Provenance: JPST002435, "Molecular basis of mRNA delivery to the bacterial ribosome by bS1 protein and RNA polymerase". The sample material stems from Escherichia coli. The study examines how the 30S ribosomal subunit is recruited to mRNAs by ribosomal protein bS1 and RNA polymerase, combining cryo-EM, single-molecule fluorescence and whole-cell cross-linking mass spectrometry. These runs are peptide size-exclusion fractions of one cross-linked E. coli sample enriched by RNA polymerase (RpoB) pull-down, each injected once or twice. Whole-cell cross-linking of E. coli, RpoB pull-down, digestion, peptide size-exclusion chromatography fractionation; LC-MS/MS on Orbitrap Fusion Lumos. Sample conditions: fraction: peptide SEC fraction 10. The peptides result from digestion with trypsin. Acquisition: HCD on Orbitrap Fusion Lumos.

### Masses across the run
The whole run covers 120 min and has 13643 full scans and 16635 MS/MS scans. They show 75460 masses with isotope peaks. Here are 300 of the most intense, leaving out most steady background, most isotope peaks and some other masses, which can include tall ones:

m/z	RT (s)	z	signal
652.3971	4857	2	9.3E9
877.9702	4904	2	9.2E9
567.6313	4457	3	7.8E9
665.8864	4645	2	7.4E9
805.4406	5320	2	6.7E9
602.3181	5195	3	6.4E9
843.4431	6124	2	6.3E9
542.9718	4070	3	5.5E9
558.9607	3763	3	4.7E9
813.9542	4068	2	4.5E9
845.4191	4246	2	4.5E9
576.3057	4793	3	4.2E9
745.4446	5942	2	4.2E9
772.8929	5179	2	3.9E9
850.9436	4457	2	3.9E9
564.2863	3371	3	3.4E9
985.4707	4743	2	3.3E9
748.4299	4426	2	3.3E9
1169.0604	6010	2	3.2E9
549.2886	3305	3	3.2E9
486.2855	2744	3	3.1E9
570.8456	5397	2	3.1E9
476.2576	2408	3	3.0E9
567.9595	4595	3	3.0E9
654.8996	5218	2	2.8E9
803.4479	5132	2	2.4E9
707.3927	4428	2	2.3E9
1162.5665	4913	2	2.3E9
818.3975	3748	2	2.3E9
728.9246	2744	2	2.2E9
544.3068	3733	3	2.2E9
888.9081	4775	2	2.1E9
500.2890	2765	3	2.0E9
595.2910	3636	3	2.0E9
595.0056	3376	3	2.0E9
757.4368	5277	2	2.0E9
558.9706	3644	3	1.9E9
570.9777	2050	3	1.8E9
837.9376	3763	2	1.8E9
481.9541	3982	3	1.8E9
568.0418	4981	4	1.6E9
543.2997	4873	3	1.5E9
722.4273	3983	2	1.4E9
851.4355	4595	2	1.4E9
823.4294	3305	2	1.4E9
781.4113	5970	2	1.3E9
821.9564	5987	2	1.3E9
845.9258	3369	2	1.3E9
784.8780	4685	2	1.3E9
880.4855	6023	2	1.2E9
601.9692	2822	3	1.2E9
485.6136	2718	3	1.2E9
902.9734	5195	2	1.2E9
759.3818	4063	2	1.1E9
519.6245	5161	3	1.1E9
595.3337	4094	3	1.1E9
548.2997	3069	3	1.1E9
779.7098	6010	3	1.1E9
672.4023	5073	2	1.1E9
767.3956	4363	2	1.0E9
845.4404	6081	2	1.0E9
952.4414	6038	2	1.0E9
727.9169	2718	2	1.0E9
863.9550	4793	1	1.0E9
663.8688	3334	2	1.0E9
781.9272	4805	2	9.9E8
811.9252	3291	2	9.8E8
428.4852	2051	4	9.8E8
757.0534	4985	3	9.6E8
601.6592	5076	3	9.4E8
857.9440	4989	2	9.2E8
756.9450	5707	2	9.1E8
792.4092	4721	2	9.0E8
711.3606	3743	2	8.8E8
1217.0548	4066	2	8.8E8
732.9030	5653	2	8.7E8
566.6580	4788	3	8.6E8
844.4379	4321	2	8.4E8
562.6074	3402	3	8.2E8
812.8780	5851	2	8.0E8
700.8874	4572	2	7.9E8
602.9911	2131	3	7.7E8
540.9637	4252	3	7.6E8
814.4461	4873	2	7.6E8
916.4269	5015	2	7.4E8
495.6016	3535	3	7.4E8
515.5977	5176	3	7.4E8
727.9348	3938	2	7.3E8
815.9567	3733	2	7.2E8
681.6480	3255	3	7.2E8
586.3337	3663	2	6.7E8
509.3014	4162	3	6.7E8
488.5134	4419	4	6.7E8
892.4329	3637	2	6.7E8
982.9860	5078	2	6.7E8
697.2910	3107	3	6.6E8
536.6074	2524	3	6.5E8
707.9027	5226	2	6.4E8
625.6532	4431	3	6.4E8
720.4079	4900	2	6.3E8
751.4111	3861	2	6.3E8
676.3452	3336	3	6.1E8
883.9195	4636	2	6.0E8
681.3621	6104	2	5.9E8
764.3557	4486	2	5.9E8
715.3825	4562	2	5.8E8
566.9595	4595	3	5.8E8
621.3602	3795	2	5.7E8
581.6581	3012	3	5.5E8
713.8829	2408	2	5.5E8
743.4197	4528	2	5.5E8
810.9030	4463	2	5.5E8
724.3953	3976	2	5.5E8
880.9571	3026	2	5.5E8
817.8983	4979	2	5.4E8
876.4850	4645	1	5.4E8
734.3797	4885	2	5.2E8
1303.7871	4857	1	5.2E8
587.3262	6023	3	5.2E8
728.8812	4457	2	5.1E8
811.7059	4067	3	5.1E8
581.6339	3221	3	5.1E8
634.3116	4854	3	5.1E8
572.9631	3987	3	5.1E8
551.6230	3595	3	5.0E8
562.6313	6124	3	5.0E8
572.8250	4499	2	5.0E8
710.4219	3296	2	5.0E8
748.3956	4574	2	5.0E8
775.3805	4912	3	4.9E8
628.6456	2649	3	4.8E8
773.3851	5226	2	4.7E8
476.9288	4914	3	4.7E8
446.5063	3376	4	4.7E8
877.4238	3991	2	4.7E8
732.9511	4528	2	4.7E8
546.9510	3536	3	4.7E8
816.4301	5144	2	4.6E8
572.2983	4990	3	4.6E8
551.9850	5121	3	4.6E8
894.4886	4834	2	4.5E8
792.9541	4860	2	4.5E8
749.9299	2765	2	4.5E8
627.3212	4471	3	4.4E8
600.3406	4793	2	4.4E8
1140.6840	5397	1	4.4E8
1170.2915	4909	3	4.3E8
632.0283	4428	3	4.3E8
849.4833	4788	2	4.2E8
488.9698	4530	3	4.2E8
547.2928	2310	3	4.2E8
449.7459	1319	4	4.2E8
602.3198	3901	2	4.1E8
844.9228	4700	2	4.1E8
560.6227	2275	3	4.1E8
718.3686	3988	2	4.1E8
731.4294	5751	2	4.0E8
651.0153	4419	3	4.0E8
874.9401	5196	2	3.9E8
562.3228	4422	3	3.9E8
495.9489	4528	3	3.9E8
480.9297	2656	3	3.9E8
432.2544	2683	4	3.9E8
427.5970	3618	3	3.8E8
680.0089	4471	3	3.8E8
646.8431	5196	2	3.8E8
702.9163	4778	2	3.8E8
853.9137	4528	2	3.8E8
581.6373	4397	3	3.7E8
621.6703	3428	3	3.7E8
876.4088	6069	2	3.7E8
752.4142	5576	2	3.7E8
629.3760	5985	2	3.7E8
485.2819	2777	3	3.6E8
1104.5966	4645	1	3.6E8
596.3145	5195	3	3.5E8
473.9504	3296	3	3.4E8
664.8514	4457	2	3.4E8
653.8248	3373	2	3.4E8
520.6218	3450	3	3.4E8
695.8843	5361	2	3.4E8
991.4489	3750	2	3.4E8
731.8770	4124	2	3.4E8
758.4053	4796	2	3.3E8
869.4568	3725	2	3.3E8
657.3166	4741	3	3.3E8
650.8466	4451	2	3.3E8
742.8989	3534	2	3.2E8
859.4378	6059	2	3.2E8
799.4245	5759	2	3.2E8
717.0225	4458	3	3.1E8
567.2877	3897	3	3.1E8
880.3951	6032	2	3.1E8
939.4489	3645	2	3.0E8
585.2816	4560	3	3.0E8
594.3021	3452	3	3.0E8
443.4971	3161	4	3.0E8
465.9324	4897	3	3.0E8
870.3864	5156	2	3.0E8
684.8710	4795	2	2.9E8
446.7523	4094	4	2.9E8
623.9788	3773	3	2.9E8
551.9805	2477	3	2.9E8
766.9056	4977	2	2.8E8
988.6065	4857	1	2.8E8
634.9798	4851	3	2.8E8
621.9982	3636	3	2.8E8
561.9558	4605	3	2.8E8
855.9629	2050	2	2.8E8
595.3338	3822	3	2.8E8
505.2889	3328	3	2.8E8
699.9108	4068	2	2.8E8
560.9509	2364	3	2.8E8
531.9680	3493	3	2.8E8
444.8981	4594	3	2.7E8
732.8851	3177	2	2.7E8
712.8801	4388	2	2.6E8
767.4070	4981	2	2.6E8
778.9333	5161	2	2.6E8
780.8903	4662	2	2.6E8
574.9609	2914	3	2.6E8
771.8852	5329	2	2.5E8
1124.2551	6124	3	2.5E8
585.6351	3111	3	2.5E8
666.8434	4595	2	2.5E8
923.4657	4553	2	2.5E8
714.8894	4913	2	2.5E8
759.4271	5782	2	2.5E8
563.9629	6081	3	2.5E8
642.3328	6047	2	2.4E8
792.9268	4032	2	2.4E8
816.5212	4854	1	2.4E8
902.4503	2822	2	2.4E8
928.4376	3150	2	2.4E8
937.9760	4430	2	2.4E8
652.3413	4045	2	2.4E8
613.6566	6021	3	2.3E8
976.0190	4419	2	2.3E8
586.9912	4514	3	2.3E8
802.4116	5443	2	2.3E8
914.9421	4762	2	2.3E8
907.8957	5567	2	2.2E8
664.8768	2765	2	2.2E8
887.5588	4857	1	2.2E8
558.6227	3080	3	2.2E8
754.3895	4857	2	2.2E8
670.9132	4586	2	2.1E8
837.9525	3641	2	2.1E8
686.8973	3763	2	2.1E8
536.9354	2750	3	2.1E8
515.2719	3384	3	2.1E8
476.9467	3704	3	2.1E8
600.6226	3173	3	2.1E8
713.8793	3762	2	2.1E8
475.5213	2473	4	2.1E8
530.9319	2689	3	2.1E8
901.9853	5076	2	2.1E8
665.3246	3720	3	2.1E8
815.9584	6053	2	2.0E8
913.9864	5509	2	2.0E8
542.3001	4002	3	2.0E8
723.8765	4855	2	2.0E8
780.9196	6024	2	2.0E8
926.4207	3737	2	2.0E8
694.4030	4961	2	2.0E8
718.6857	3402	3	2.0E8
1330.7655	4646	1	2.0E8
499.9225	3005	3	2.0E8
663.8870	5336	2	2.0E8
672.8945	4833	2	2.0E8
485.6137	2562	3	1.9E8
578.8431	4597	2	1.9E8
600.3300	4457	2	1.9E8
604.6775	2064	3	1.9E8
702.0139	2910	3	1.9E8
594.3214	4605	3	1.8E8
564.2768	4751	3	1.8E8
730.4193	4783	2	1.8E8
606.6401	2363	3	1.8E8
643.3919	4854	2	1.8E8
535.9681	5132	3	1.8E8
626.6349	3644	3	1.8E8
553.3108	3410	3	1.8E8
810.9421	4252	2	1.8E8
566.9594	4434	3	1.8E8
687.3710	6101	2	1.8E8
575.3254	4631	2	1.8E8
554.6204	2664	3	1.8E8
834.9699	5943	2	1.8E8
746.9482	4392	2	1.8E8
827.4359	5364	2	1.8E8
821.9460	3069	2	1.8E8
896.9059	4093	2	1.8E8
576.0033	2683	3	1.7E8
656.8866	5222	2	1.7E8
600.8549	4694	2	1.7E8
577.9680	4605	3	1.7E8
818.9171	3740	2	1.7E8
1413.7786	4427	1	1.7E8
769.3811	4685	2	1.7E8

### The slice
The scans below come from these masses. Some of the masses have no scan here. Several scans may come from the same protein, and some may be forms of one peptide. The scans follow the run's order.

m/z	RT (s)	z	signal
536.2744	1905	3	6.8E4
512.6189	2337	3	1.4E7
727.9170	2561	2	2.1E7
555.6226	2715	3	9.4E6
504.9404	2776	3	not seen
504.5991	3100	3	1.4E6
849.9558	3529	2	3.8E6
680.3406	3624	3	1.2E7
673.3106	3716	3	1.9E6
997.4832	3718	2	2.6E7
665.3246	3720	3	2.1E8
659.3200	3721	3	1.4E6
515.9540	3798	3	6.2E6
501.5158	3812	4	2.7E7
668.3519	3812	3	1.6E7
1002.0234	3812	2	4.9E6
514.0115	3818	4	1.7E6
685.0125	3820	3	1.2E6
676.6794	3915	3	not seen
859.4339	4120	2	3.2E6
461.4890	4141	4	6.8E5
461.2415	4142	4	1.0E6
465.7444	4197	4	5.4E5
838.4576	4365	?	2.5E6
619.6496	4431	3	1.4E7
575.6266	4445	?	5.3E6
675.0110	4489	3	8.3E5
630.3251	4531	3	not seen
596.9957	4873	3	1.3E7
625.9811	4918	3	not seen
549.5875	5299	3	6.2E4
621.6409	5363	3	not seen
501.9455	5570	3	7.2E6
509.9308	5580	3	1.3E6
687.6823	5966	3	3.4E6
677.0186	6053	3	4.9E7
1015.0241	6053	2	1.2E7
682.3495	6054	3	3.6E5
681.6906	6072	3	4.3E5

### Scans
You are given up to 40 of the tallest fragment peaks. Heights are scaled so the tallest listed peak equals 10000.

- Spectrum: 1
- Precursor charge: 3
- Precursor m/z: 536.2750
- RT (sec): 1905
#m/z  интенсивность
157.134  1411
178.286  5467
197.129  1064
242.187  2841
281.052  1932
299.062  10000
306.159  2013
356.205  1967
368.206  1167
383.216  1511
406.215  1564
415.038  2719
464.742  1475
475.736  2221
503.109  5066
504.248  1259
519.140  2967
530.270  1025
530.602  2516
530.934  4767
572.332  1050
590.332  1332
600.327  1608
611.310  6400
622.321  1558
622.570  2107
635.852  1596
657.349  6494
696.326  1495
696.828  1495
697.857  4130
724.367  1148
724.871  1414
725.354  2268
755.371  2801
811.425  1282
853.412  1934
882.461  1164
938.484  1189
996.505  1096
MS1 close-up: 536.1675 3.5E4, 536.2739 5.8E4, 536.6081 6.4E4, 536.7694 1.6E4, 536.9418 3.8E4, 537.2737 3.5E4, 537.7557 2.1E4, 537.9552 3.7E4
Fragment assignments: 383.216 = y3 +HGR[Methyl], 611.310 = y5 +PM, 306.159 = y5²⁺, 725.354 = y6 +N, 853.412 = y8 +GA, 475.736 = y9²⁺ +P, 504.248 = y10²⁺ +G, 356.205 = b4, 600.327 = b6 +PF, 657.349 = b7 +G, 811.425 = b9 +PG, 406.215 = b9²⁺, 882.461 = b10 +A, 996.505 = b11 +N, 572.332 = a6, 530.270 = p-H2O³⁺, 530.602 = p-NH3³⁺, 530.934 = p-NH3³⁺ iso1
Proposed sequence: RAGAPFGPGANPMHGR[Methyl]
Probability: 85%
Also possible: none in contention

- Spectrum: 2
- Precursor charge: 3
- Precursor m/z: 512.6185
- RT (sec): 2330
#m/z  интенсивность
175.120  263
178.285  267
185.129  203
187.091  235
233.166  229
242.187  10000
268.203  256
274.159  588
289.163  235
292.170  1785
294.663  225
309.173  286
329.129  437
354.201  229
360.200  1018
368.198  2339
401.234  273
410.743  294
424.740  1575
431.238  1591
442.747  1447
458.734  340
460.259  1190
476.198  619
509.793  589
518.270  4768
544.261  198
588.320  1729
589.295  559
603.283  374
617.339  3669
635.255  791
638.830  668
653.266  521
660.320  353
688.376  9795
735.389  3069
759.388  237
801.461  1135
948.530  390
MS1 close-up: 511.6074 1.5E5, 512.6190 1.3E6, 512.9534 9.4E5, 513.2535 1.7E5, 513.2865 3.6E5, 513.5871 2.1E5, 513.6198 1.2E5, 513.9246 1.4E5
Fragment assignments: none made
Proposed sequence: no reliable match

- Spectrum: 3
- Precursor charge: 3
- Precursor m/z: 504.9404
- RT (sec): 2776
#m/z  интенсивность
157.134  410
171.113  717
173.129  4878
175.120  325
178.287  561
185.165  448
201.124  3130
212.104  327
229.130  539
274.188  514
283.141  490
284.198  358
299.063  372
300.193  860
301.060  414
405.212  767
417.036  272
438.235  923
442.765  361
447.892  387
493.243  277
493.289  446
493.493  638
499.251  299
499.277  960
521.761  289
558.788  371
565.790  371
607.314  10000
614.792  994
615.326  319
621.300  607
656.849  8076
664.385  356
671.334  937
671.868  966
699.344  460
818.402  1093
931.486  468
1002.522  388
Fragment assignments: 175.120 = y1 +R, 274.188 = y2 +V, 818.402 = y7, 931.486 = y8 +L, 1002.522 = y9 +A, 558.788 = y10²⁺ +N, 607.314 = y11²⁺ +P, 405.212 = y11³⁺, 656.849 = y12²⁺ +V, 438.235 = y12³⁺, 201.124 = b2 +SI, 300.193 = b3 +V, 173.129 = a2, 171.113 = int. LG, 212.104 = int. PN, 283.141 = int. PNA
Proposed sequence: SIVPNALGKDDEVR
Probability: 99%
Also possible: none in contention

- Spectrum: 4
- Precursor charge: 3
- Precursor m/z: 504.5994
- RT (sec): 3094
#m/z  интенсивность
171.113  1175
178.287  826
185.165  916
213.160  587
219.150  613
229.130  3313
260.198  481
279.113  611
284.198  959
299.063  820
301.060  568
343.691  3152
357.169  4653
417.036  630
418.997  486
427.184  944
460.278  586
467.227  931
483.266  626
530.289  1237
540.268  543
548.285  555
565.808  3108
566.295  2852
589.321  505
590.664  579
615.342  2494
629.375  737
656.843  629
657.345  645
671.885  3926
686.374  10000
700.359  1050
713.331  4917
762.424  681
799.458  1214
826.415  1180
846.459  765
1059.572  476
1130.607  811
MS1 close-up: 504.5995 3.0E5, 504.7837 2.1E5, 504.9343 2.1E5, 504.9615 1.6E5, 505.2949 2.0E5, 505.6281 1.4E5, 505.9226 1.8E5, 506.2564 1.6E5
Fragment assignments: 260.198 = y2 +IK, 460.278 = y4 +AE, 589.321 = y5 +E, 686.374 = y6 +P, 343.691 = y6²⁺, 799.458 = y7 +I, 467.227 = b4, 566.295 = b5 +V, 713.331 = b6 +M[Oxidation], 357.169 = b6²⁺, 826.415 = b7 +I, 548.285 = b5-H2O, 483.266 = p-CH4SO³⁺, 427.184 = int. PEAE, 540.268 = int. PEAEI
Proposed sequence: HTVEVM[Oxidation]IPEAEIK
Probability: 99%
Also possible: none in contention

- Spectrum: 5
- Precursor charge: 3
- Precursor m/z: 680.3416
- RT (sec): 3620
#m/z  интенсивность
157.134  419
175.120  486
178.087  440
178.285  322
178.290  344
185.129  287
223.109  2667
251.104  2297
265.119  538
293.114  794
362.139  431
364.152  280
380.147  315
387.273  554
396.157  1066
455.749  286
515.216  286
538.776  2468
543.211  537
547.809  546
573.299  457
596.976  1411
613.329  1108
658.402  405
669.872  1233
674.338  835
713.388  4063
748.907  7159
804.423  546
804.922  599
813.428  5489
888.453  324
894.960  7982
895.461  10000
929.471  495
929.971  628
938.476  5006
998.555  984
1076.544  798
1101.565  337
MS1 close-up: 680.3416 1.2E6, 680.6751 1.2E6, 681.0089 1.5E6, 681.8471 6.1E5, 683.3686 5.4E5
Fragment assignments: 175.120 = y1 +R, 387.273 = y3 +VI, 658.402 = y5 +RD, 455.749 = y7²⁺ +HD, 547.809 = y9²⁺ +AL, 613.329 = y10²⁺ +M, 669.872 = y11²⁺ +L, 713.388 = y12²⁺ +S, 748.907 = y13²⁺ +A, 813.428 = y14²⁺ +E, 894.960 = y15²⁺ +Y, 596.976 = y15³⁺, 938.476 = y16²⁺ +S, 251.104 = b2 +YS, 543.211 = b4 +YE, 804.423 = y14-H2O²⁺, 804.922 = y14-NH3²⁺, 929.471 = y16-H2O²⁺, 929.971 = y16-NH3²⁺, 396.157 = b3-H2O, 223.109 = a2, 515.216 = a4, 674.338 = p-H2O³⁺, 157.134 = int. AL-CO, 185.129 = int. AL, 265.119 = int. YE-CO, 293.114 = int. YE, 362.139 = int. SYE-H2O, 364.152 = int. YEA, 380.147 = int. SYE, 895.461 = y15²⁺ iso1
Proposed sequence: YSYEASLMALHDRDVIR
Probability: 99%
Also possible: none in contention

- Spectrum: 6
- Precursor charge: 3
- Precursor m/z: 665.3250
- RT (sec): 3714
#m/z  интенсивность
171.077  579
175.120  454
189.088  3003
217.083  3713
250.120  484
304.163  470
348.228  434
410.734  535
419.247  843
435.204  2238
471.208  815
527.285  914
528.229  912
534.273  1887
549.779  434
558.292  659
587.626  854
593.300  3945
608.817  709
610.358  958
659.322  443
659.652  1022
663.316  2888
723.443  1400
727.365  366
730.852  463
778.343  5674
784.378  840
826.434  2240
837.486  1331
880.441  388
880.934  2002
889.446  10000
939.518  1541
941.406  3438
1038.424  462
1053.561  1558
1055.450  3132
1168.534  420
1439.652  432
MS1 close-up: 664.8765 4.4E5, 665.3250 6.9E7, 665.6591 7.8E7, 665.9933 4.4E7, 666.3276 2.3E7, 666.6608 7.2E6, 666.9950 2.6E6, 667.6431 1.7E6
Fragment assignments: 175.120 = y1 +R, 304.163 = y2 +E, 435.204 = y3 +M, 534.273 = y4 +V, 663.316 = y5 +E, 778.343 = y6 +D, 941.406 = y7 +Y, 471.208 = y7²⁺, 1055.450 = y8 +N, 528.229 = y8²⁺, 1168.534 = y9 +L, 1439.652 = y12 +GDV, 784.378 = y13²⁺ +K, 889.446 = y15²⁺ +PI, 593.300 = y15³⁺, 217.083 = b2 +SE, 727.365 = b7, 826.434 = b8 +V, 939.518 = b9 +L, 1053.561 = b10 +N, 527.285 = b10²⁺, 608.817 = b11²⁺ +Y, 730.852 = b13²⁺ +DE, 1038.424 = y8-NH3, 880.441 = y15-H2O²⁺, 880.934 = y15-NH3²⁺, 189.088 = a2, 659.322 = p-H2O³⁺, 659.652 = p-NH3³⁺, 610.358 = int. PIKGDV
Proposed sequence: SEPIKGDVLNYDEVMER
Probability: 99%
Also possible: none in contention

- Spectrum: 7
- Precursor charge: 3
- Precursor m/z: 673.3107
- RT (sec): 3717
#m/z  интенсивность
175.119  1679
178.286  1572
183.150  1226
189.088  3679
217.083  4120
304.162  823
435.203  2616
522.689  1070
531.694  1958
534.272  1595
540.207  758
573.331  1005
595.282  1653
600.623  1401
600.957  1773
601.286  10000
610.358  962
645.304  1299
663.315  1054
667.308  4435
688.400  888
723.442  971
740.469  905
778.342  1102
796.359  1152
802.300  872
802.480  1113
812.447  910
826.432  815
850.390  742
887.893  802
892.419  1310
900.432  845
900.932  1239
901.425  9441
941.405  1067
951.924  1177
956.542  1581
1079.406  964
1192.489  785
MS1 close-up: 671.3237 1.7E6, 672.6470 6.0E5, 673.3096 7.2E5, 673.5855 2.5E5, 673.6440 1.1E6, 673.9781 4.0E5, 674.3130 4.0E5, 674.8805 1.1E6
Fragment assignments: none made
Proposed sequence: unassigned

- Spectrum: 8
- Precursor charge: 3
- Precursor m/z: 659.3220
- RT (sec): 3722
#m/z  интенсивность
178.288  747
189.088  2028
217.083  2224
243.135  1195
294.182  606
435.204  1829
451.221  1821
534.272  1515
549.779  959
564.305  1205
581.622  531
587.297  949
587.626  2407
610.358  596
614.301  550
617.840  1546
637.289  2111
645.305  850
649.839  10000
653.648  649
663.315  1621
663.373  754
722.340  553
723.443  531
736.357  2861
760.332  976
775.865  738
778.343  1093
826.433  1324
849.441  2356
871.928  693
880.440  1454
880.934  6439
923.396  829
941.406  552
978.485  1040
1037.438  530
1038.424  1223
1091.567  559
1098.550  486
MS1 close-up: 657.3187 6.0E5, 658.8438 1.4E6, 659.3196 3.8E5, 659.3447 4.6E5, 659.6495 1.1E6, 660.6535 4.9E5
Fragment assignments: none made
Proposed sequence: no reliable match

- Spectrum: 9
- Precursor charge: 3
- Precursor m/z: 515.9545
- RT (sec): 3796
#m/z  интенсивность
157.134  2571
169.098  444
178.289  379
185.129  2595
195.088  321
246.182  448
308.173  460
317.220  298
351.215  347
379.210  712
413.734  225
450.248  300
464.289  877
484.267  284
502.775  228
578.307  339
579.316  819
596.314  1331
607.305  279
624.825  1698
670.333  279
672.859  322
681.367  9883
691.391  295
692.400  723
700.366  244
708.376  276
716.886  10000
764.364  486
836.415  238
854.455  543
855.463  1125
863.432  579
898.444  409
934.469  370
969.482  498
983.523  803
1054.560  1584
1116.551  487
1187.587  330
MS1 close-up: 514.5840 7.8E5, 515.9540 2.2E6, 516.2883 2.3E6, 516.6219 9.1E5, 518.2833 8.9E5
Fragment assignments: 246.182 = y2 +VK, 317.220 = y3 +A, 464.289 = y4 +F, 579.316 = y5 +D, 692.400 = y6 +I, 855.463 = y7 +Y, 983.523 = y8 +Q, 1054.560 = y9 +A, 596.314 = y10²⁺ +H, 624.825 = y11²⁺ +G, 681.367 = y12²⁺ +L, 716.886 = y13²⁺ +A, 185.129 = b2 +IA, 691.391 = b7, 854.455 = b8 +Y, 672.859 = y12-NH3²⁺, 708.376 = y13-NH3²⁺, 157.134 = a2, 195.088 = int. GH, 308.173 = int. LGH, 379.210 = int. ALGH
Proposed sequence: IALGHAQYIDFAVK
Probability: 99%
Also possible: none in contention

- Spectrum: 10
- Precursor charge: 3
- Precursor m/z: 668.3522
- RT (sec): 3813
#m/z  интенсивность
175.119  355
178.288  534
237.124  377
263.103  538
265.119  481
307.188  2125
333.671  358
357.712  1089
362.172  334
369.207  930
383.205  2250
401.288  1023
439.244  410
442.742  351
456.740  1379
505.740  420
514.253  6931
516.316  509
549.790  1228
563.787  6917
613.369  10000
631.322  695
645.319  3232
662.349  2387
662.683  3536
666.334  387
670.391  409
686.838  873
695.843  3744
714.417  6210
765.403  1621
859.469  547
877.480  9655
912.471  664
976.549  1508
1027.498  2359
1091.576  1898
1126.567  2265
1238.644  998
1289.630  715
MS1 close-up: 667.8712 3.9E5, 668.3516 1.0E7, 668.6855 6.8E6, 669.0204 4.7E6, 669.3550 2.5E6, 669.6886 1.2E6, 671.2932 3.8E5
Fragment assignments: 175.119 = y1 +R, 401.288 = y3 +IL, 516.316 = y4 +D, 613.369 = y5 +P, 307.188 = y5²⁺, 714.417 = y6 +T, 357.712 = y6²⁺, 877.480 = y7 +Y, 439.244 = y7²⁺, 976.549 = y8 +V, 1091.576 = y9 +D, 1238.644 = y10 +F, 666.334 = b6, 333.671 = b6²⁺, 765.403 = b7 +V, 383.205 = b7²⁺, 912.471 = b8 +F, 456.740 = b8²⁺, 1027.498 = b9 +D, 514.253 = b9²⁺, 1126.567 = b10 +V, 563.787 = b10²⁺, 1289.630 = b11 +Y, 645.319 = b11²⁺, 695.843 = b12²⁺ +T, 859.469 = y7-H2O, 505.740 = b9-NH3²⁺, 686.838 = b12-H2O²⁺, 662.349 = p-H2O³⁺, 662.683 = p-NH3³⁺, 237.124 = int. YT-CO, 263.103 = int. FD, 265.119 = int. YT, 362.172 = int. VFD
Proposed sequence: KTHNQGVFDVYTPDILR
Probability: 99%
Also possible: none in contention

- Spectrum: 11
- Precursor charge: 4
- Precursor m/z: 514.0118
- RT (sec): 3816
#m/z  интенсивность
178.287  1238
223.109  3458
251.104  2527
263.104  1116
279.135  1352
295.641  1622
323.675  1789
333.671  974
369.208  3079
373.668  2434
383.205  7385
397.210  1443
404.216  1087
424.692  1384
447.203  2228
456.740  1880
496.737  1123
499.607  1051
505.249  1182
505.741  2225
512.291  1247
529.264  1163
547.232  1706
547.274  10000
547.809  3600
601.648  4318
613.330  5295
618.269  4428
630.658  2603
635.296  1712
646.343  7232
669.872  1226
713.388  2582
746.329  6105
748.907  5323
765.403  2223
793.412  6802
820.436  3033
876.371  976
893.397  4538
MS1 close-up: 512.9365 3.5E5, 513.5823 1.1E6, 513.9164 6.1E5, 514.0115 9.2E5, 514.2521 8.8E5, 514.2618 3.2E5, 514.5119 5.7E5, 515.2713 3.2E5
Relative to scan 5, this peptide measures about 14.02 Da heavier. The peaks in common include scan 5's b2, y9²⁺, y10²⁺, y11²⁺, y12²⁺ and y13²⁺. Shifted by that mass, divided by the ion's charge: that scan's y14²⁺ to 820.436, y15³⁺ to 601.648.
Fragment assignments: 512.291 = y8²⁺, 547.809 = y9²⁺ +A, 613.330 = y10²⁺ +M, 669.872 = y11²⁺ +L, 713.388 = y12²⁺ +S, 748.907 = y13²⁺ +A, 499.607 = y13³⁺, 820.436 = y14²⁺ +E[Methyl], 601.648 = y15³⁺ +Y, 630.658 = y16³⁺ +S, 251.104 = b2 +YS, 223.109 = a2
Proposed sequence: YSYE[Methyl]ASLMALHDRDVIR
Probability: 90%
Also possible: none in contention

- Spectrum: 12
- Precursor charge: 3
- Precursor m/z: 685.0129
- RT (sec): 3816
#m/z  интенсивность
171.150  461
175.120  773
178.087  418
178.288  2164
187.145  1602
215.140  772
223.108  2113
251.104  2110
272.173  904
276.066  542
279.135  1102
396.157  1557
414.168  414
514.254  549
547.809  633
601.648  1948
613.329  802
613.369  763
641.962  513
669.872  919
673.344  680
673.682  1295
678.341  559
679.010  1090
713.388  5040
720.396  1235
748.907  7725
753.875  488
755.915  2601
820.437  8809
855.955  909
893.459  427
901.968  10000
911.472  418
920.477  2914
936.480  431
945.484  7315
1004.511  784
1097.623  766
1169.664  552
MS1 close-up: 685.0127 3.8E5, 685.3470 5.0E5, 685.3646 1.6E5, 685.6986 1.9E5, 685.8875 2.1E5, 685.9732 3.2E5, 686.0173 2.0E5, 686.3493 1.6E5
Same neutral mass as scan 11, at another charge and at about the same time. The peaks in common include that scan's b2, y9²⁺, y10²⁺, y11²⁺, y12²⁺, y13²⁺, y14²⁺ and y15³⁺.
Fragment assignments: 175.120 = y1 +R, 547.809 = y9²⁺, 613.329 = y10²⁺ +M, 669.872 = y11²⁺ +L, 713.388 = y12²⁺ +S, 748.907 = y13²⁺ +A, 820.437 = y14²⁺ +E[Methyl], 901.968 = y15²⁺ +Y, 601.648 = y15³⁺, 945.484 = y16²⁺ +S, 251.104 = b2 +YS, 414.168 = b3 +Y, 893.459 = y7-NH3, 936.480 = y16-H2O²⁺, 396.157 = b3-H2O, 223.108 = a2, 679.010 = p-H2O³⁺
Proposed sequence: YSYE[Methyl]ASLMALHDRDVIR
Probability: 85%
Also possible: none in contention

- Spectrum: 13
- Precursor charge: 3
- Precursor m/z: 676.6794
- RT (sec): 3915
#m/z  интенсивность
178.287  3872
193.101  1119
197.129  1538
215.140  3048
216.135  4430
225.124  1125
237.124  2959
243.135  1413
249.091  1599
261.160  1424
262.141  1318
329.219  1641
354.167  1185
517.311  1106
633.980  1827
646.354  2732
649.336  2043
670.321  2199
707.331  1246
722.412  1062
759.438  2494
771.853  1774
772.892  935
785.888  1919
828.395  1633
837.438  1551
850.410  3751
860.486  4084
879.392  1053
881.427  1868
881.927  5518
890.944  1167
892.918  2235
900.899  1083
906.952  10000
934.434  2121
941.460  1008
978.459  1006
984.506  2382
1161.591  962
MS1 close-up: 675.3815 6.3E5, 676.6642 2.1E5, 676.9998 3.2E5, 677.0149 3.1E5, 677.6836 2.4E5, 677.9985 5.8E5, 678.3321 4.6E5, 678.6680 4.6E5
Fragment assignments: 262.141 = y2 +DK, 722.412 = y6, 837.438 = y7 +D, 984.506 = y8 +F, 785.888 = y13²⁺, 850.410 = y14²⁺ +E, 906.952 = y15²⁺ +I, 216.135 = b2 +SK, 329.219 = b3 +I, 941.460 = b16²⁺
Proposed sequence: SKIEAEEEKFDFSILDK
Probability: 99%
Also possible: none in contention

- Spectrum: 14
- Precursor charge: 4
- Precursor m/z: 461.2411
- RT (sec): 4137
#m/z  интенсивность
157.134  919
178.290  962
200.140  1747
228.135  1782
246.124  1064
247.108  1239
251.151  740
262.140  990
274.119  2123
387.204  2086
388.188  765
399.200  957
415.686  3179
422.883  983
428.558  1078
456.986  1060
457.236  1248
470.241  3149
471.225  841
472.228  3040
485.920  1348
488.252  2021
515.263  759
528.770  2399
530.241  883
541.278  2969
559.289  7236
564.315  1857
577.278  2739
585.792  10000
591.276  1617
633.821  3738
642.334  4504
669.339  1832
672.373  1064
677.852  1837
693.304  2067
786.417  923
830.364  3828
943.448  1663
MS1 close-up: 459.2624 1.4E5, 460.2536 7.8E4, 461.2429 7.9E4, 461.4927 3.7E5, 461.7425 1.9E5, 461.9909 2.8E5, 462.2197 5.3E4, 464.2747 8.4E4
Fragment assignments: 262.140 = y2 +DK, 399.200 = y3 +H, 530.241 = y4 +M, 693.304 = y5 +Y, 830.364 = y6 +H, 415.686 = y6²⁺, 943.448 = y7 +I, 472.228 = y7²⁺, 528.770 = y8²⁺ +I, 585.792 = y9²⁺ +N, 642.334 = y10²⁺ +L, 428.558 = y10³⁺, 677.852 = y11²⁺ +A, 488.252 = b4, 559.289 = b5 +A, 672.373 = b6 +L, 786.417 = b7 +N, 577.278 = y9-NH3²⁺, 633.821 = y10-NH3²⁺, 669.339 = y11-NH3²⁺, 274.119 = b2-H2O, 387.204 = b3-H2O, 388.188 = b3-NH3, 470.241 = b4-H2O, 471.225 = b4-NH3, 541.278 = b5-H2O, 456.986 = p-NH3⁴⁺, 200.140 = int. LN-CO, 228.135 = int. LN, 251.151 = int. IH, 457.236 = p-NH3⁴⁺ iso1
Proposed sequence: QYIT[Dehydrated]ALNIIHYMHDK
Probability: 90%
Also possible: none in contention

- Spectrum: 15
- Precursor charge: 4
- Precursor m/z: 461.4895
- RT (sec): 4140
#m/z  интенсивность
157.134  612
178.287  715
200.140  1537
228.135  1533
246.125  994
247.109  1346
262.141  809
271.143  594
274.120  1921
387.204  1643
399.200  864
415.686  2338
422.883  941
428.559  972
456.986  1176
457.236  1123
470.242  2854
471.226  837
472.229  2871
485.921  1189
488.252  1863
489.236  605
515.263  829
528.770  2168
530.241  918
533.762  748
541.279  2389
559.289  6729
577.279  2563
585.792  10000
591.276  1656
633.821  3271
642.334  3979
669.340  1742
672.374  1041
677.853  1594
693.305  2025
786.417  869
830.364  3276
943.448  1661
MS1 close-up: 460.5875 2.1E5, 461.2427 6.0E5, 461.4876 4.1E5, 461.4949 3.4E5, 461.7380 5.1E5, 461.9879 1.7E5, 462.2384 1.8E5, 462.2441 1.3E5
Compared with scan 14, the neutral mass is about 0.99 Da heavier. Shared peaks include scan 14's y6²⁺, y7, y7²⁺, y8²⁺, y9²⁺, y10²⁺, y10³⁺ and y11²⁺. Moved by the same mass: scan 14's b4 to 489.236.
Fragment assignments: 262.141 = y2 +DK, 399.200 = y3 +H, 530.241 = y4 +M, 693.305 = y5 +Y, 830.364 = y6 +H, 415.686 = y6²⁺, 943.448 = y7 +I, 472.229 = y7²⁺, 528.770 = y8²⁺ +I, 585.792 = y9²⁺ +N, 642.334 = y10²⁺ +L, 428.559 = y10³⁺, 677.853 = y11²⁺ +A, 485.921 = y12³⁺ +T, 489.236 = b4, 577.279 = y9-NH3²⁺, 633.821 = y10-NH3²⁺, 669.340 = y11-NH3²⁺, 471.226 = b4-H2O, 247.109 = a2, 456.986 = p-H2O⁴⁺, 457.236 = p-NH3⁴⁺, 200.140 = int. LN-CO, 228.135 = int. LN
Proposed sequence: [Gln->pyro-Glu]-QYITALNIIHYMHDK
Probability: 99%
Also possible: none in contention

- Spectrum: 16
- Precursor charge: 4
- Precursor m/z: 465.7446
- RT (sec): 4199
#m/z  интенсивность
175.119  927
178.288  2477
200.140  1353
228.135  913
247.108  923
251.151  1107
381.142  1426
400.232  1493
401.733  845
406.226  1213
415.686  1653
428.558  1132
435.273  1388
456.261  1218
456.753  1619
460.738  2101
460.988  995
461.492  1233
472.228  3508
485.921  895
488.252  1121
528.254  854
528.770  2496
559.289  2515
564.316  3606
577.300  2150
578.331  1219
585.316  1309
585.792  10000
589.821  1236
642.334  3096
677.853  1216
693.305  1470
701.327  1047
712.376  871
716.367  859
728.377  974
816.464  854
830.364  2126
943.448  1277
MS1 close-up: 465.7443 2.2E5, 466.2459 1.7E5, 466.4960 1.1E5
Relative to scan 15, this peptide measures about 17.02 Da heavier. Shared peaks include scan 15's y7, y7²⁺, y8²⁺, y9²⁺, y10²⁺, y10³⁺, y11²⁺ and y12³⁺.
Fragment assignments: 693.305 = y5, 830.364 = y6 +H, 415.686 = y6²⁺, 943.448 = y7 +I, 472.228 = y7²⁺, 528.770 = y8²⁺ +I, 585.792 = y9²⁺ +N, 642.334 = y10²⁺ +L, 428.558 = y10³⁺, 677.853 = y11²⁺ +A, 728.377 = y12²⁺ +T, 485.921 = y12³⁺, 577.300 = b5, 488.252 = b4-H2O, 559.289 = b5-H2O, 461.492 = p-NH3⁴⁺, 200.140 = int. LN-CO, 228.135 = int. LN, 251.151 = int. IH
Proposed sequence: QYITALNIIHYMHDK
Probability: 99%
Also possible: none in contention

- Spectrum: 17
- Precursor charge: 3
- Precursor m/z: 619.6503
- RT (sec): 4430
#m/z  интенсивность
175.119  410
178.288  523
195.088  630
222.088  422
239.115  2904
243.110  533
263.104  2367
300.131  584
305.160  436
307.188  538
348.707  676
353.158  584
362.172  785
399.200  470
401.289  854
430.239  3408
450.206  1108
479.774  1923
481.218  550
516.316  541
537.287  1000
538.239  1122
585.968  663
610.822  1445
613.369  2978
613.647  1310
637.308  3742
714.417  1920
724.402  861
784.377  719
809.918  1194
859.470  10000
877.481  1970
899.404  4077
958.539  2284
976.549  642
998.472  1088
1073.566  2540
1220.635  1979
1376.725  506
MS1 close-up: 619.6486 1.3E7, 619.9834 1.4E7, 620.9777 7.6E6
Compared with scan 10, the neutral mass is about 146.11 Da lighter. Shared peaks include that scan's y1, y3, y4, y5 and y5²⁺.
Fragment assignments: 175.119 = y1 +R, 401.289 = y3 +IL, 516.316 = y4 +D, 613.369 = y5 +P, 307.188 = y5²⁺, 348.707 = y6²⁺ +T[Dehydrated], 859.470 = y7 +Y, 430.239 = y7²⁺, 958.539 = y8 +V, 479.774 = y8²⁺, 1073.566 = y9 +D, 537.287 = y9²⁺, 1220.635 = y10 +F, 610.822 = y10²⁺, 1376.725 = y12 +GV, 809.918 = y14²⁺ +NQ, 585.968 = y15³⁺ +H, 239.115 = b2 +TH, 353.158 = b3 +N, 481.218 = b4 +Q, 538.239 = b5 +G, 637.308 = b6 +V, 784.377 = b7 +F, 899.404 = b8 +D, 450.206 = b8²⁺, 998.472 = b9 +V, 613.647 = p-H2O³⁺, 243.110 = int. NQ, 263.104 = int. FD, 300.131 = int. NQG, 362.172 = int. VFD, 399.200 = int. NQGV
Proposed sequence: THNQGVFDVYT[Dehydrated]PDILR
Probability: 70%
Also possible: none in contention

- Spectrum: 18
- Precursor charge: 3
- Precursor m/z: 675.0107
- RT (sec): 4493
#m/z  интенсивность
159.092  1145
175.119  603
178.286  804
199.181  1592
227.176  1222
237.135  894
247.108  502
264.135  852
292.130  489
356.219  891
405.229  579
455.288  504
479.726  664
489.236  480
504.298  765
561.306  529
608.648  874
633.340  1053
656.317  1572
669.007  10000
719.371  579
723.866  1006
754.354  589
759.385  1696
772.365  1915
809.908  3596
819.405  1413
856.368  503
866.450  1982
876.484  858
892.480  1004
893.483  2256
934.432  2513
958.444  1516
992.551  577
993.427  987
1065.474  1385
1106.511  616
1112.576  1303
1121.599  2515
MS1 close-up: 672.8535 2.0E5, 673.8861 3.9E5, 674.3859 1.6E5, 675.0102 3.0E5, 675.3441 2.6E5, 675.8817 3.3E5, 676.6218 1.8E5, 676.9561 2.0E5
Compared with scan 16, the neutral mass is about 163.06 Da heavier. Shifted by that mass, divided by the ion's charge: that scan's y5 to 856.368 (y6 here), y6 to 993.427 (y7 here), y7 to 1106.511 (y8 here), y10²⁺ to 723.866 (y11²⁺ here), y11²⁺ to 759.385 (y12²⁺ here).
Fragment assignments: 856.368 = y6, 993.427 = y7 +H, 1106.511 = y8 +I, 723.866 = y11²⁺ +LNI, 759.385 = y12²⁺ +A, 809.908 = y13²⁺ +T, 866.450 = y14²⁺ +I, 292.130 = b2 +QY, 489.236 = b4-NH3, 264.135 = a2, 669.007 = p-H2O³⁺, 199.181 = int. II-CO, 227.176 = int. II
Proposed sequence: QYITALNIIHYMHDKY
Probability: 90%
Also possible: none in contention

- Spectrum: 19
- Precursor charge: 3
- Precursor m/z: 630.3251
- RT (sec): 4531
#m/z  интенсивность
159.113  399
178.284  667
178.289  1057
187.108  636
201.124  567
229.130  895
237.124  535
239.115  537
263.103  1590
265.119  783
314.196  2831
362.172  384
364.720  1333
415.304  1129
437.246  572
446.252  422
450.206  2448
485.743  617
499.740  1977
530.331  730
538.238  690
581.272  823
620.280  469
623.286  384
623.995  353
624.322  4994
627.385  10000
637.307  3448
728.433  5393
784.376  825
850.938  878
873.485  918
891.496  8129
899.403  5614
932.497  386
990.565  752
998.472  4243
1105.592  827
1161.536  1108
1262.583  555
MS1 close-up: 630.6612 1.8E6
Fragment assignments: 415.304 = y3 +ILR[Methyl], 530.331 = y4 +D, 627.385 = y5 +P, 314.196 = y5²⁺, 728.433 = y6 +T, 364.720 = y6²⁺, 891.496 = y7 +Y, 446.252 = y7²⁺, 990.565 = y8 +V, 1105.592 = y9 +D, 239.115 = b2 +TH, 538.238 = b5 +NQG, 637.307 = b6 +V, 784.376 = b7 +F, 899.403 = b8 +D, 450.206 = b8²⁺, 998.472 = b9 +V, 499.740 = b9²⁺, 1161.536 = b10 +Y, 581.272 = b10²⁺, 1262.583 = b11 +T, 873.485 = y7-H2O, 437.246 = y7-H2O²⁺, 620.280 = b6-NH3, 623.286 = b11-NH3²⁺, 624.322 = p-H2O³⁺, 237.124 = int. YT-CO, 263.103 = int. FD, 265.119 = int. YT, 362.172 = int. VFD
Proposed sequence: THNQGVFDVYTPDILR[Methyl]
Probability: 70%
Also possible: THNQGVFDVYTPD[Methyl]ILR [15%]
The doubt is over which residue is modified.

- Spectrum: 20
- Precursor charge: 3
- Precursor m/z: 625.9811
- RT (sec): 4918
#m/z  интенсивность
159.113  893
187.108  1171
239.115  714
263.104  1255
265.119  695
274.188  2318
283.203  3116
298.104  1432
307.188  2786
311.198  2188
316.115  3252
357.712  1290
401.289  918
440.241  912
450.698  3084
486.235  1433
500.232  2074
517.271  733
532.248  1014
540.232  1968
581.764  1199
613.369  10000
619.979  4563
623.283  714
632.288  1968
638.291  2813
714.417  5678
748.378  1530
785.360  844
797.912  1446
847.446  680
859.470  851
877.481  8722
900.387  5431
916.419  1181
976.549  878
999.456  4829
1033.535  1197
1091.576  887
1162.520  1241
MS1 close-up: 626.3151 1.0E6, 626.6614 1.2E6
Compared with scan 10, this peptide measures about 127.11 Da lighter. The peaks in common include that scan's y3, y5, y5²⁺, y6, y6²⁺, y7, y8 and y9. Shifted by that mass, divided by the ion's charge: that scan's b7 to 638.291 (b6 here), b8 to 785.360 (b7 here), b9 to 900.387 (b8 here), b9²⁺ to 450.698 (b8²⁺ here), b10 to 999.456 (b9 here).
Fragment assignments: 401.289 = y3 +ILR, 613.369 = y5 +PD, 307.188 = y5²⁺, 714.417 = y6 +T, 357.712 = y6²⁺, 877.481 = y7 +Y, 976.549 = y8 +V, 1091.576 = y9 +D, 239.115 = b2 +TH, 638.291 = b6, 785.360 = b7 +F, 900.387 = b8 +D, 450.698 = b8²⁺, 999.456 = b9 +V, 500.232 = b9²⁺, 1162.520 = b10 +Y, 581.764 = b10²⁺, 632.288 = b11²⁺ +T, 859.470 = y7-H2O, 623.283 = b11-H2O²⁺, 619.979 = p-H2O³⁺, 263.104 = int. FD, 265.119 = int. YT
Proposed sequence: THN[Deamidated]QGVFDVYTPDILR
Probability: 80%
Also possible: THNQ[Deamidated]GVFDVYTPDILR [15%]
The doubt is over which residue is modified.

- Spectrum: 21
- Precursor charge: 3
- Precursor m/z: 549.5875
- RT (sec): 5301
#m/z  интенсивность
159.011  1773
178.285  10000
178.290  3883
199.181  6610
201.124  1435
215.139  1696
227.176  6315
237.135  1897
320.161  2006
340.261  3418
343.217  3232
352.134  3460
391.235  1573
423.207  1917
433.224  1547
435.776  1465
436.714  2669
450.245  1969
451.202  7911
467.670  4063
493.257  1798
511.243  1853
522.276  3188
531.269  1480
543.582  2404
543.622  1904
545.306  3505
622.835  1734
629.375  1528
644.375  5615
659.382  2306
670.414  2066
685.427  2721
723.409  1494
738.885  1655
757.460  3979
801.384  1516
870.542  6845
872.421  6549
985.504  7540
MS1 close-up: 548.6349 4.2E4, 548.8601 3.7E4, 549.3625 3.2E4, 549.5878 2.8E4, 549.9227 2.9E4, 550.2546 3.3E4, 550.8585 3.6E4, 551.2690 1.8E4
Fragment assignments: none made
Proposed sequence: no peptide assigned

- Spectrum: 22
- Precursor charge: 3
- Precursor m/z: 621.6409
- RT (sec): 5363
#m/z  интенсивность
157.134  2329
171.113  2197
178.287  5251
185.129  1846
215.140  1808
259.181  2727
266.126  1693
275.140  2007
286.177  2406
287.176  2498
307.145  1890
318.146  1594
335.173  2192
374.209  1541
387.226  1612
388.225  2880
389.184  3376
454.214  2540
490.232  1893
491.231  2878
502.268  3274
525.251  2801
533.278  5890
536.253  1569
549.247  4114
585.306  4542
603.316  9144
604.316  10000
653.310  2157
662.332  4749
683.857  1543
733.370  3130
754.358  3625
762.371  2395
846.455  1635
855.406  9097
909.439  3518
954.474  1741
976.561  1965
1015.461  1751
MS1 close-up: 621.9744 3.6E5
Fragment assignments: 307.145 = y2 +C[Carbamidomethyl]K, 454.214 = y3 +F, 525.251 = y4 +A, 653.310 = y5 +Q, 754.358 = y6 +T, 855.406 = y7 +T, 954.474 = y8 +V, 171.113 = b2 +VA, 762.371 = b7, 909.439 = b8 +F
Proposed sequence: VAFIDTDFVTTQAFC[Carbamidomethyl]K
Probability: 99%
Also possible: none in contention

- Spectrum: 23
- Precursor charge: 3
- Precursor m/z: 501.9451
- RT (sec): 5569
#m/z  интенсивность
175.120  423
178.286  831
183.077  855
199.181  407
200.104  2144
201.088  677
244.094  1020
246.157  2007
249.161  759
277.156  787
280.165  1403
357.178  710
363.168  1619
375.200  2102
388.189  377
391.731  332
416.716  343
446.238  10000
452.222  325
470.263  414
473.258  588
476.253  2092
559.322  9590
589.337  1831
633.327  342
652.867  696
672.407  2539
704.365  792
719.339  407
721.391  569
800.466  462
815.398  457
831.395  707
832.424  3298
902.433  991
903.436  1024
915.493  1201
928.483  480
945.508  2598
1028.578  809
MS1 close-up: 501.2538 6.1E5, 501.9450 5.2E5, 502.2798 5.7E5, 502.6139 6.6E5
Fragment assignments: 175.120 = y1 +R, 246.157 = y2 +A, 375.200 = y3 +E, 446.238 = y4 +A, 559.322 = y5 +L, 280.165 = y5²⁺, 672.407 = y6 +L, 800.466 = y7 +Q, 915.493 = y8 +D, 1028.578 = y9 +I, 652.867 = y11²⁺ +YL, 200.104 = b2 +AQ, 363.168 = b3 +Y, 476.253 = b4 +L, 589.337 = b5 +I, 704.365 = b6 +D, 832.424 = b7 +Q, 945.508 = b8 +L, 391.731 = y7-H2O²⁺, 183.077 = b2-NH3, 815.398 = b7-NH3, 928.483 = b8-NH3, 201.088 = int. AE, 244.094 = int. DQ, 249.161 = int. YL-CO, 277.156 = int. YL, 357.178 = int. IDQ, 470.263 = int. LIDQ
Proposed sequence: AQYLIDQLLAEAR
Probability: 99%
Also possible: none in contention

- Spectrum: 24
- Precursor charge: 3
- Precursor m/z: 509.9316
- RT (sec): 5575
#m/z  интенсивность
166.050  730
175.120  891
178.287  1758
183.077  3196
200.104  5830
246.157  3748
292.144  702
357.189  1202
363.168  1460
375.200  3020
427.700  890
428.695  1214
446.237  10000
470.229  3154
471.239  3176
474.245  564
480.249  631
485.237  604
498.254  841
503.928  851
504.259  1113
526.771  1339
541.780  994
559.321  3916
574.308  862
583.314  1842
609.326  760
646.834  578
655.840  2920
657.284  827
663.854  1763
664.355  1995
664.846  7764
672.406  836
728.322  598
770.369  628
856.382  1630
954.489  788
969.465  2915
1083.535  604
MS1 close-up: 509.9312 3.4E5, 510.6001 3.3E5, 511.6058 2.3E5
Compared with scan 23, the neutral mass is about 23.96 Da heavier. Shared peaks include that scan's b2, b3, y1, y2, y3, y4, y5 and y6. Shifted by that mass, divided by the ion's charge: scan 23's b6 to 728.322, b7 to 856.382, b8 to 969.465, y11²⁺ to 664.846.
Fragment assignments: 175.120 = y1 +R, 246.157 = y2 +A, 375.200 = y3 +E, 446.237 = y4 +A, 559.321 = y5 +L, 672.406 = y6 +L, 470.229 = y8²⁺ +D[Cation:Al]Q, 526.771 = y9²⁺ +I, 583.314 = y10²⁺ +L, 664.846 = y11²⁺ +Y, 200.104 = b2 +AQ, 363.168 = b3 +Y, 728.322 = b6 +LID[Cation:Al], 856.382 = b7 +Q, 969.465 = b8 +L, 357.189 = y3-H2O, 574.308 = y10-H2O²⁺, 655.840 = y11-H2O²⁺, 183.077 = b2-NH3, 503.928 = p-H2O³⁺, 504.259 = p-NH3³⁺
Proposed sequence: AQYLIDQLLAEAR with an aluminium ion in place of three protons (+23.958 Da) (unlocalised)
Probability: 90%
Also possible: none in contention

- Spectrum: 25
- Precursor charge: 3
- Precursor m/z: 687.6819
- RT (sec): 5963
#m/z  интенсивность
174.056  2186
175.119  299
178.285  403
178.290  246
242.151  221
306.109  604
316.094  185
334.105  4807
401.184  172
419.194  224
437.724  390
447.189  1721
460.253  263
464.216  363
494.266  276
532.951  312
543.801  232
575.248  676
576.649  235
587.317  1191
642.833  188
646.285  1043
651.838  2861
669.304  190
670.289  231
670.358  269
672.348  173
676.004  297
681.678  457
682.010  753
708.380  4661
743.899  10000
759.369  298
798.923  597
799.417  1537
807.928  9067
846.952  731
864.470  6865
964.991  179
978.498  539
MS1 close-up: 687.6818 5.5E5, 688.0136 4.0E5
Fragment assignments: 175.119 = y1 +R, 460.253 = y4 +GVE, 437.724 = y7²⁺ +REE, 494.266 = y8²⁺ +I, 543.801 = y9²⁺ +V, 587.317 = y10²⁺ +S, 651.838 = y11²⁺ +E, 708.380 = y12²⁺ +I, 743.899 = y13²⁺ +A, 807.928 = y14²⁺ +Q, 864.470 = y15²⁺ +L, 576.649 = y15³⁺, 334.105 = b2 +DW[Dioxidation], 447.189 = b3 +L, 575.248 = b4 +Q, 646.285 = b5 +A, 759.369 = b6 +I, 672.348 = b11²⁺, 642.833 = y11-H2O²⁺, 798.923 = y14-H2O²⁺, 799.417 = y14-NH3²⁺, 964.991 = y16-NH3²⁺, 316.094 = b2-H2O, 306.109 = a2, 419.194 = a3, 681.678 = p-H2O³⁺, 682.010 = p-NH3³⁺, 242.151 = int. LQ
Proposed sequence: DW[Dioxidation]LQAIESVIREEGVER
Probability: 90%
Also possible: none in contention

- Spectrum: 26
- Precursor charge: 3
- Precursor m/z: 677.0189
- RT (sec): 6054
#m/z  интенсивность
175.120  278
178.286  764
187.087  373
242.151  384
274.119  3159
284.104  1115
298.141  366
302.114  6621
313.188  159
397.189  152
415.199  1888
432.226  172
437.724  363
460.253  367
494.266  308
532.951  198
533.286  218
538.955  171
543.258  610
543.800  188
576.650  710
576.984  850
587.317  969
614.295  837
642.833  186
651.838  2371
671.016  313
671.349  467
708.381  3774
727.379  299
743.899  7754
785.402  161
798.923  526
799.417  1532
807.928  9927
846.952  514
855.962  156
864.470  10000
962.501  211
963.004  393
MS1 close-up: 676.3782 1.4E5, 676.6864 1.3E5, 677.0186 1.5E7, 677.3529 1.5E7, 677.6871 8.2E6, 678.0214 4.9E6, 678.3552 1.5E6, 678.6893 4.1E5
Relative to scan 25, the neutral mass is about 31.99 Da lighter. Shared peaks include scan 25's y9²⁺, y10²⁺, y11²⁺, y12²⁺, y13²⁺, y14²⁺, y15²⁺ and y15³⁺. Moved by the same mass: scan 25's b2 to 302.114, b3 to 415.199, b4 to 543.258, b5 to 614.295, b6 to 727.379.
Fragment assignments: 175.120 = y1 +R, 460.253 = y4 +GVE, 437.724 = y7²⁺ +REE, 494.266 = y8²⁺ +I, 543.800 = y9²⁺ +V, 587.317 = y10²⁺ +S, 651.838 = y11²⁺ +E, 708.381 = y12²⁺ +I, 743.899 = y13²⁺ +A, 807.928 = y14²⁺ +Q, 538.955 = y14³⁺, 864.470 = y15²⁺ +L, 576.650 = y15³⁺, 302.114 = b2 +DW, 415.199 = b3 +L, 543.258 = b4 +Q, 614.295 = b5 +A, 727.379 = b6 +I, 785.402 = b13²⁺, 642.833 = y11-H2O²⁺, 798.923 = y14-H2O²⁺, 799.417 = y14-NH3²⁺, 855.962 = y15-NH3²⁺, 284.104 = b2-H2O, 397.189 = b3-H2O, 274.119 = a2, 671.016 = p-H2O³⁺, 671.349 = p-NH3³⁺, 242.151 = int. LQ, 313.188 = int. LQA, 576.984 = y15³⁺ iso1
Proposed sequence: DWLQAIESVIREEGVER
Probability: 99%
Also possible: none in contention

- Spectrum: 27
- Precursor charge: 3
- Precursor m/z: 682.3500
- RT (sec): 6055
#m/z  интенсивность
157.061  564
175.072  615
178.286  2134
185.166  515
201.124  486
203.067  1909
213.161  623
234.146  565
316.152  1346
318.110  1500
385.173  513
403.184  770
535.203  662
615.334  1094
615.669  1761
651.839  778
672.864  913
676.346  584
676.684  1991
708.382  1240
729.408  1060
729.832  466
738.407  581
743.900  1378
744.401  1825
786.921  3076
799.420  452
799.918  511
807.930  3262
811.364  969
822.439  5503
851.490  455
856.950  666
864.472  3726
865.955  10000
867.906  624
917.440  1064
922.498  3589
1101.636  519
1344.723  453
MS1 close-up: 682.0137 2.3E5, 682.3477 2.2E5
Fragment assignments: 651.839 = y11²⁺, 708.382 = y12²⁺ +I, 743.900 = y13²⁺ +A, 807.930 = y14²⁺ +Q, 864.472 = y15²⁺ +L, 318.110 = b2 +DW[Oxidation], 799.420 = y14-NH3²⁺, 676.346 = p-H2O³⁺, 316.152 = int. ESV, 744.401 = y13²⁺ iso1, 799.918 = y14-NH3²⁺ iso1
Proposed sequence: DW[Oxidation]LQAIESVIREEGVER
Probability: 40%
Also possible: none in contention

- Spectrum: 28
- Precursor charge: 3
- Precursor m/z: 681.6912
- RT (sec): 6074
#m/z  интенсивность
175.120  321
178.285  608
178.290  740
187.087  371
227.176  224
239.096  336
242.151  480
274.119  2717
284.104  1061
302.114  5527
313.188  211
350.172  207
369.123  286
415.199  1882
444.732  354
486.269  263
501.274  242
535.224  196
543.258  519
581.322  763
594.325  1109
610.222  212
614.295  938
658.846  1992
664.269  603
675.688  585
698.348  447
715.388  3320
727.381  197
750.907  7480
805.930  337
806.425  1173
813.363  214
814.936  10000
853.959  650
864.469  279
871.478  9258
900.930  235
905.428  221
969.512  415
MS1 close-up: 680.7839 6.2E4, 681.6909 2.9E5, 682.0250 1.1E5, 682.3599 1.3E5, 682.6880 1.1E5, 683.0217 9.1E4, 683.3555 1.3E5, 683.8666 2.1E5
Fragment assignments: 175.120 = y1 +R, 444.732 = y7²⁺, 501.274 = y8²⁺ +I, 594.325 = y10²⁺ +SV, 658.846 = y11²⁺ +E, 715.388 = y12²⁺ +I, 750.907 = y13²⁺ +A, 814.936 = y14²⁺ +Q, 871.478 = y15²⁺ +L, 581.322 = y15³⁺, 302.114 = b2 +DW, 415.199 = b3 +L, 543.258 = b4 +Q, 614.295 = b5 +A, 727.381 = b6 +I, 805.930 = y14-H2O²⁺, 806.425 = y14-NH3²⁺, 284.104 = b2-H2O, 274.119 = a2, 675.688 = p-H2O³⁺, 242.151 = int. LQ, 313.188 = int. LQA
Proposed sequence: DWLQAIESVIREE[Methyl]GVER
Probability: 25%
Also possible: DWLQAIESVIRE[Methyl]EGVER [25%]; DWLQAIESVIREEGVE[Methyl]R [20%]; DWLQAIESVIR[Methyl]EEGVER [15%]
The doubt is over which residue is modified.

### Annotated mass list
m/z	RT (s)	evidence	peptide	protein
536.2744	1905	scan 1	RAGAPFGPGANPMHGR[Methyl]	pflB
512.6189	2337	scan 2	unknown	-
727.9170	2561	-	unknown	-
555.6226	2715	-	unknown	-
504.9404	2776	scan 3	SIVPNALGKDDEVR	pflB
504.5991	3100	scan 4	HTVEVM[Oxidation]IPEAEIK	hpt
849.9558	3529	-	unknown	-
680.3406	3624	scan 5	YSYEASLMALHDRDVIR	pflB
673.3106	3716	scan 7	unknown	-
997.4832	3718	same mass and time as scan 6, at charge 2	SEPIKGDVLNYDEVMER	pflB
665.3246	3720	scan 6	SEPIKGDVLNYDEVMER	pflB
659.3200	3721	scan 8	unknown	-
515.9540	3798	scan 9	IALGHAQYIDFAVK	nadR
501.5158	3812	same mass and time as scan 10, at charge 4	KTHNQGVFDVYTPDILR	pflB
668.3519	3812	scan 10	KTHNQGVFDVYTPDILR	pflB
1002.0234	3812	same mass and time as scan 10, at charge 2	KTHNQGVFDVYTPDILR	pflB
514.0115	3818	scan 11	YSYE[Methyl]ASLMALHDRDVIR	pflB
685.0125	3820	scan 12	YSYE[Methyl]ASLMALHDRDVIR	pflB
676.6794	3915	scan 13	SKIEAEEEKFDFSILDK	thiI
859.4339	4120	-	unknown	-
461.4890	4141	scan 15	[Gln->pyro-Glu]-QYITALNIIHYMHDK	pflB
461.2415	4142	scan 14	QYIT[Dehydrated]ALNIIHYMHDK	pflB
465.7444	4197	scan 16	QYITALNIIHYMHDK	pflB
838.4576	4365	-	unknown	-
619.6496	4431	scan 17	THNQGVFDVYT[Dehydrated]PDILR (uncertain)	pflB, if the peptide is right
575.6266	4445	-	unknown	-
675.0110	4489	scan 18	QYITALNIIHYMHDKY	pflB
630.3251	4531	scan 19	THNQGVFDVYTPDILR[Methyl] (site uncertain)	pflB
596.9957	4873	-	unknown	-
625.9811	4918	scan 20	THN[Deamidated]QGVFDVYTPDILR (site uncertain)	pflB
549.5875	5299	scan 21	unknown	-
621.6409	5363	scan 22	VAFIDTDFVTTQAFC[Carbamidomethyl]K	nadR
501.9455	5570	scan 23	AQYLIDQLLAEAR	aceE
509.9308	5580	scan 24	AQYLIDQLLAEAR with an aluminium ion in place of three protons (+23.958 Da) (unlocalised)	aceE
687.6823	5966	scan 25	DW[Dioxidation]LQAIESVIREEGVER	aceE
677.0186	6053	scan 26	DWLQAIESVIREEGVER	aceE
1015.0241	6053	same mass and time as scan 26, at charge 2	DWLQAIESVIREEGVER	aceE
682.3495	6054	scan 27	DW[Oxidation]LQAIESVIREEGVER (only a guess)	aceE, if the peptide is right
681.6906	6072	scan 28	DWLQAIESVIREE[Methyl]GVER (site uncertain)	aceE

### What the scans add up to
- Scans 1, 3, 5, 6, 10, 11, 12, 14, 15, 16, 18, 19 and 20: 8 peptides of Formate acetyltransferase 1 (pflB, P09373). These scans cover residues 143-159, 463-479, 490-521, 625-640 and 669-682 of its 760 residues. Scan 17 may belong here too.
- Scans 9 and 22: 2 peptides of Trifunctional NAD biosynthesis/regulator protein NadR (nadR, P27278). These scans cover residues 287-300 and 305-320 of its 410 residues.
- Scans 23, 24, 25, 26 and 28: 2 peptides of Pyruvate dehydrogenase E1 component (aceE, P0AFG9). These scans cover residues 16-45 of its 887 residues. Scan 27 may belong here too.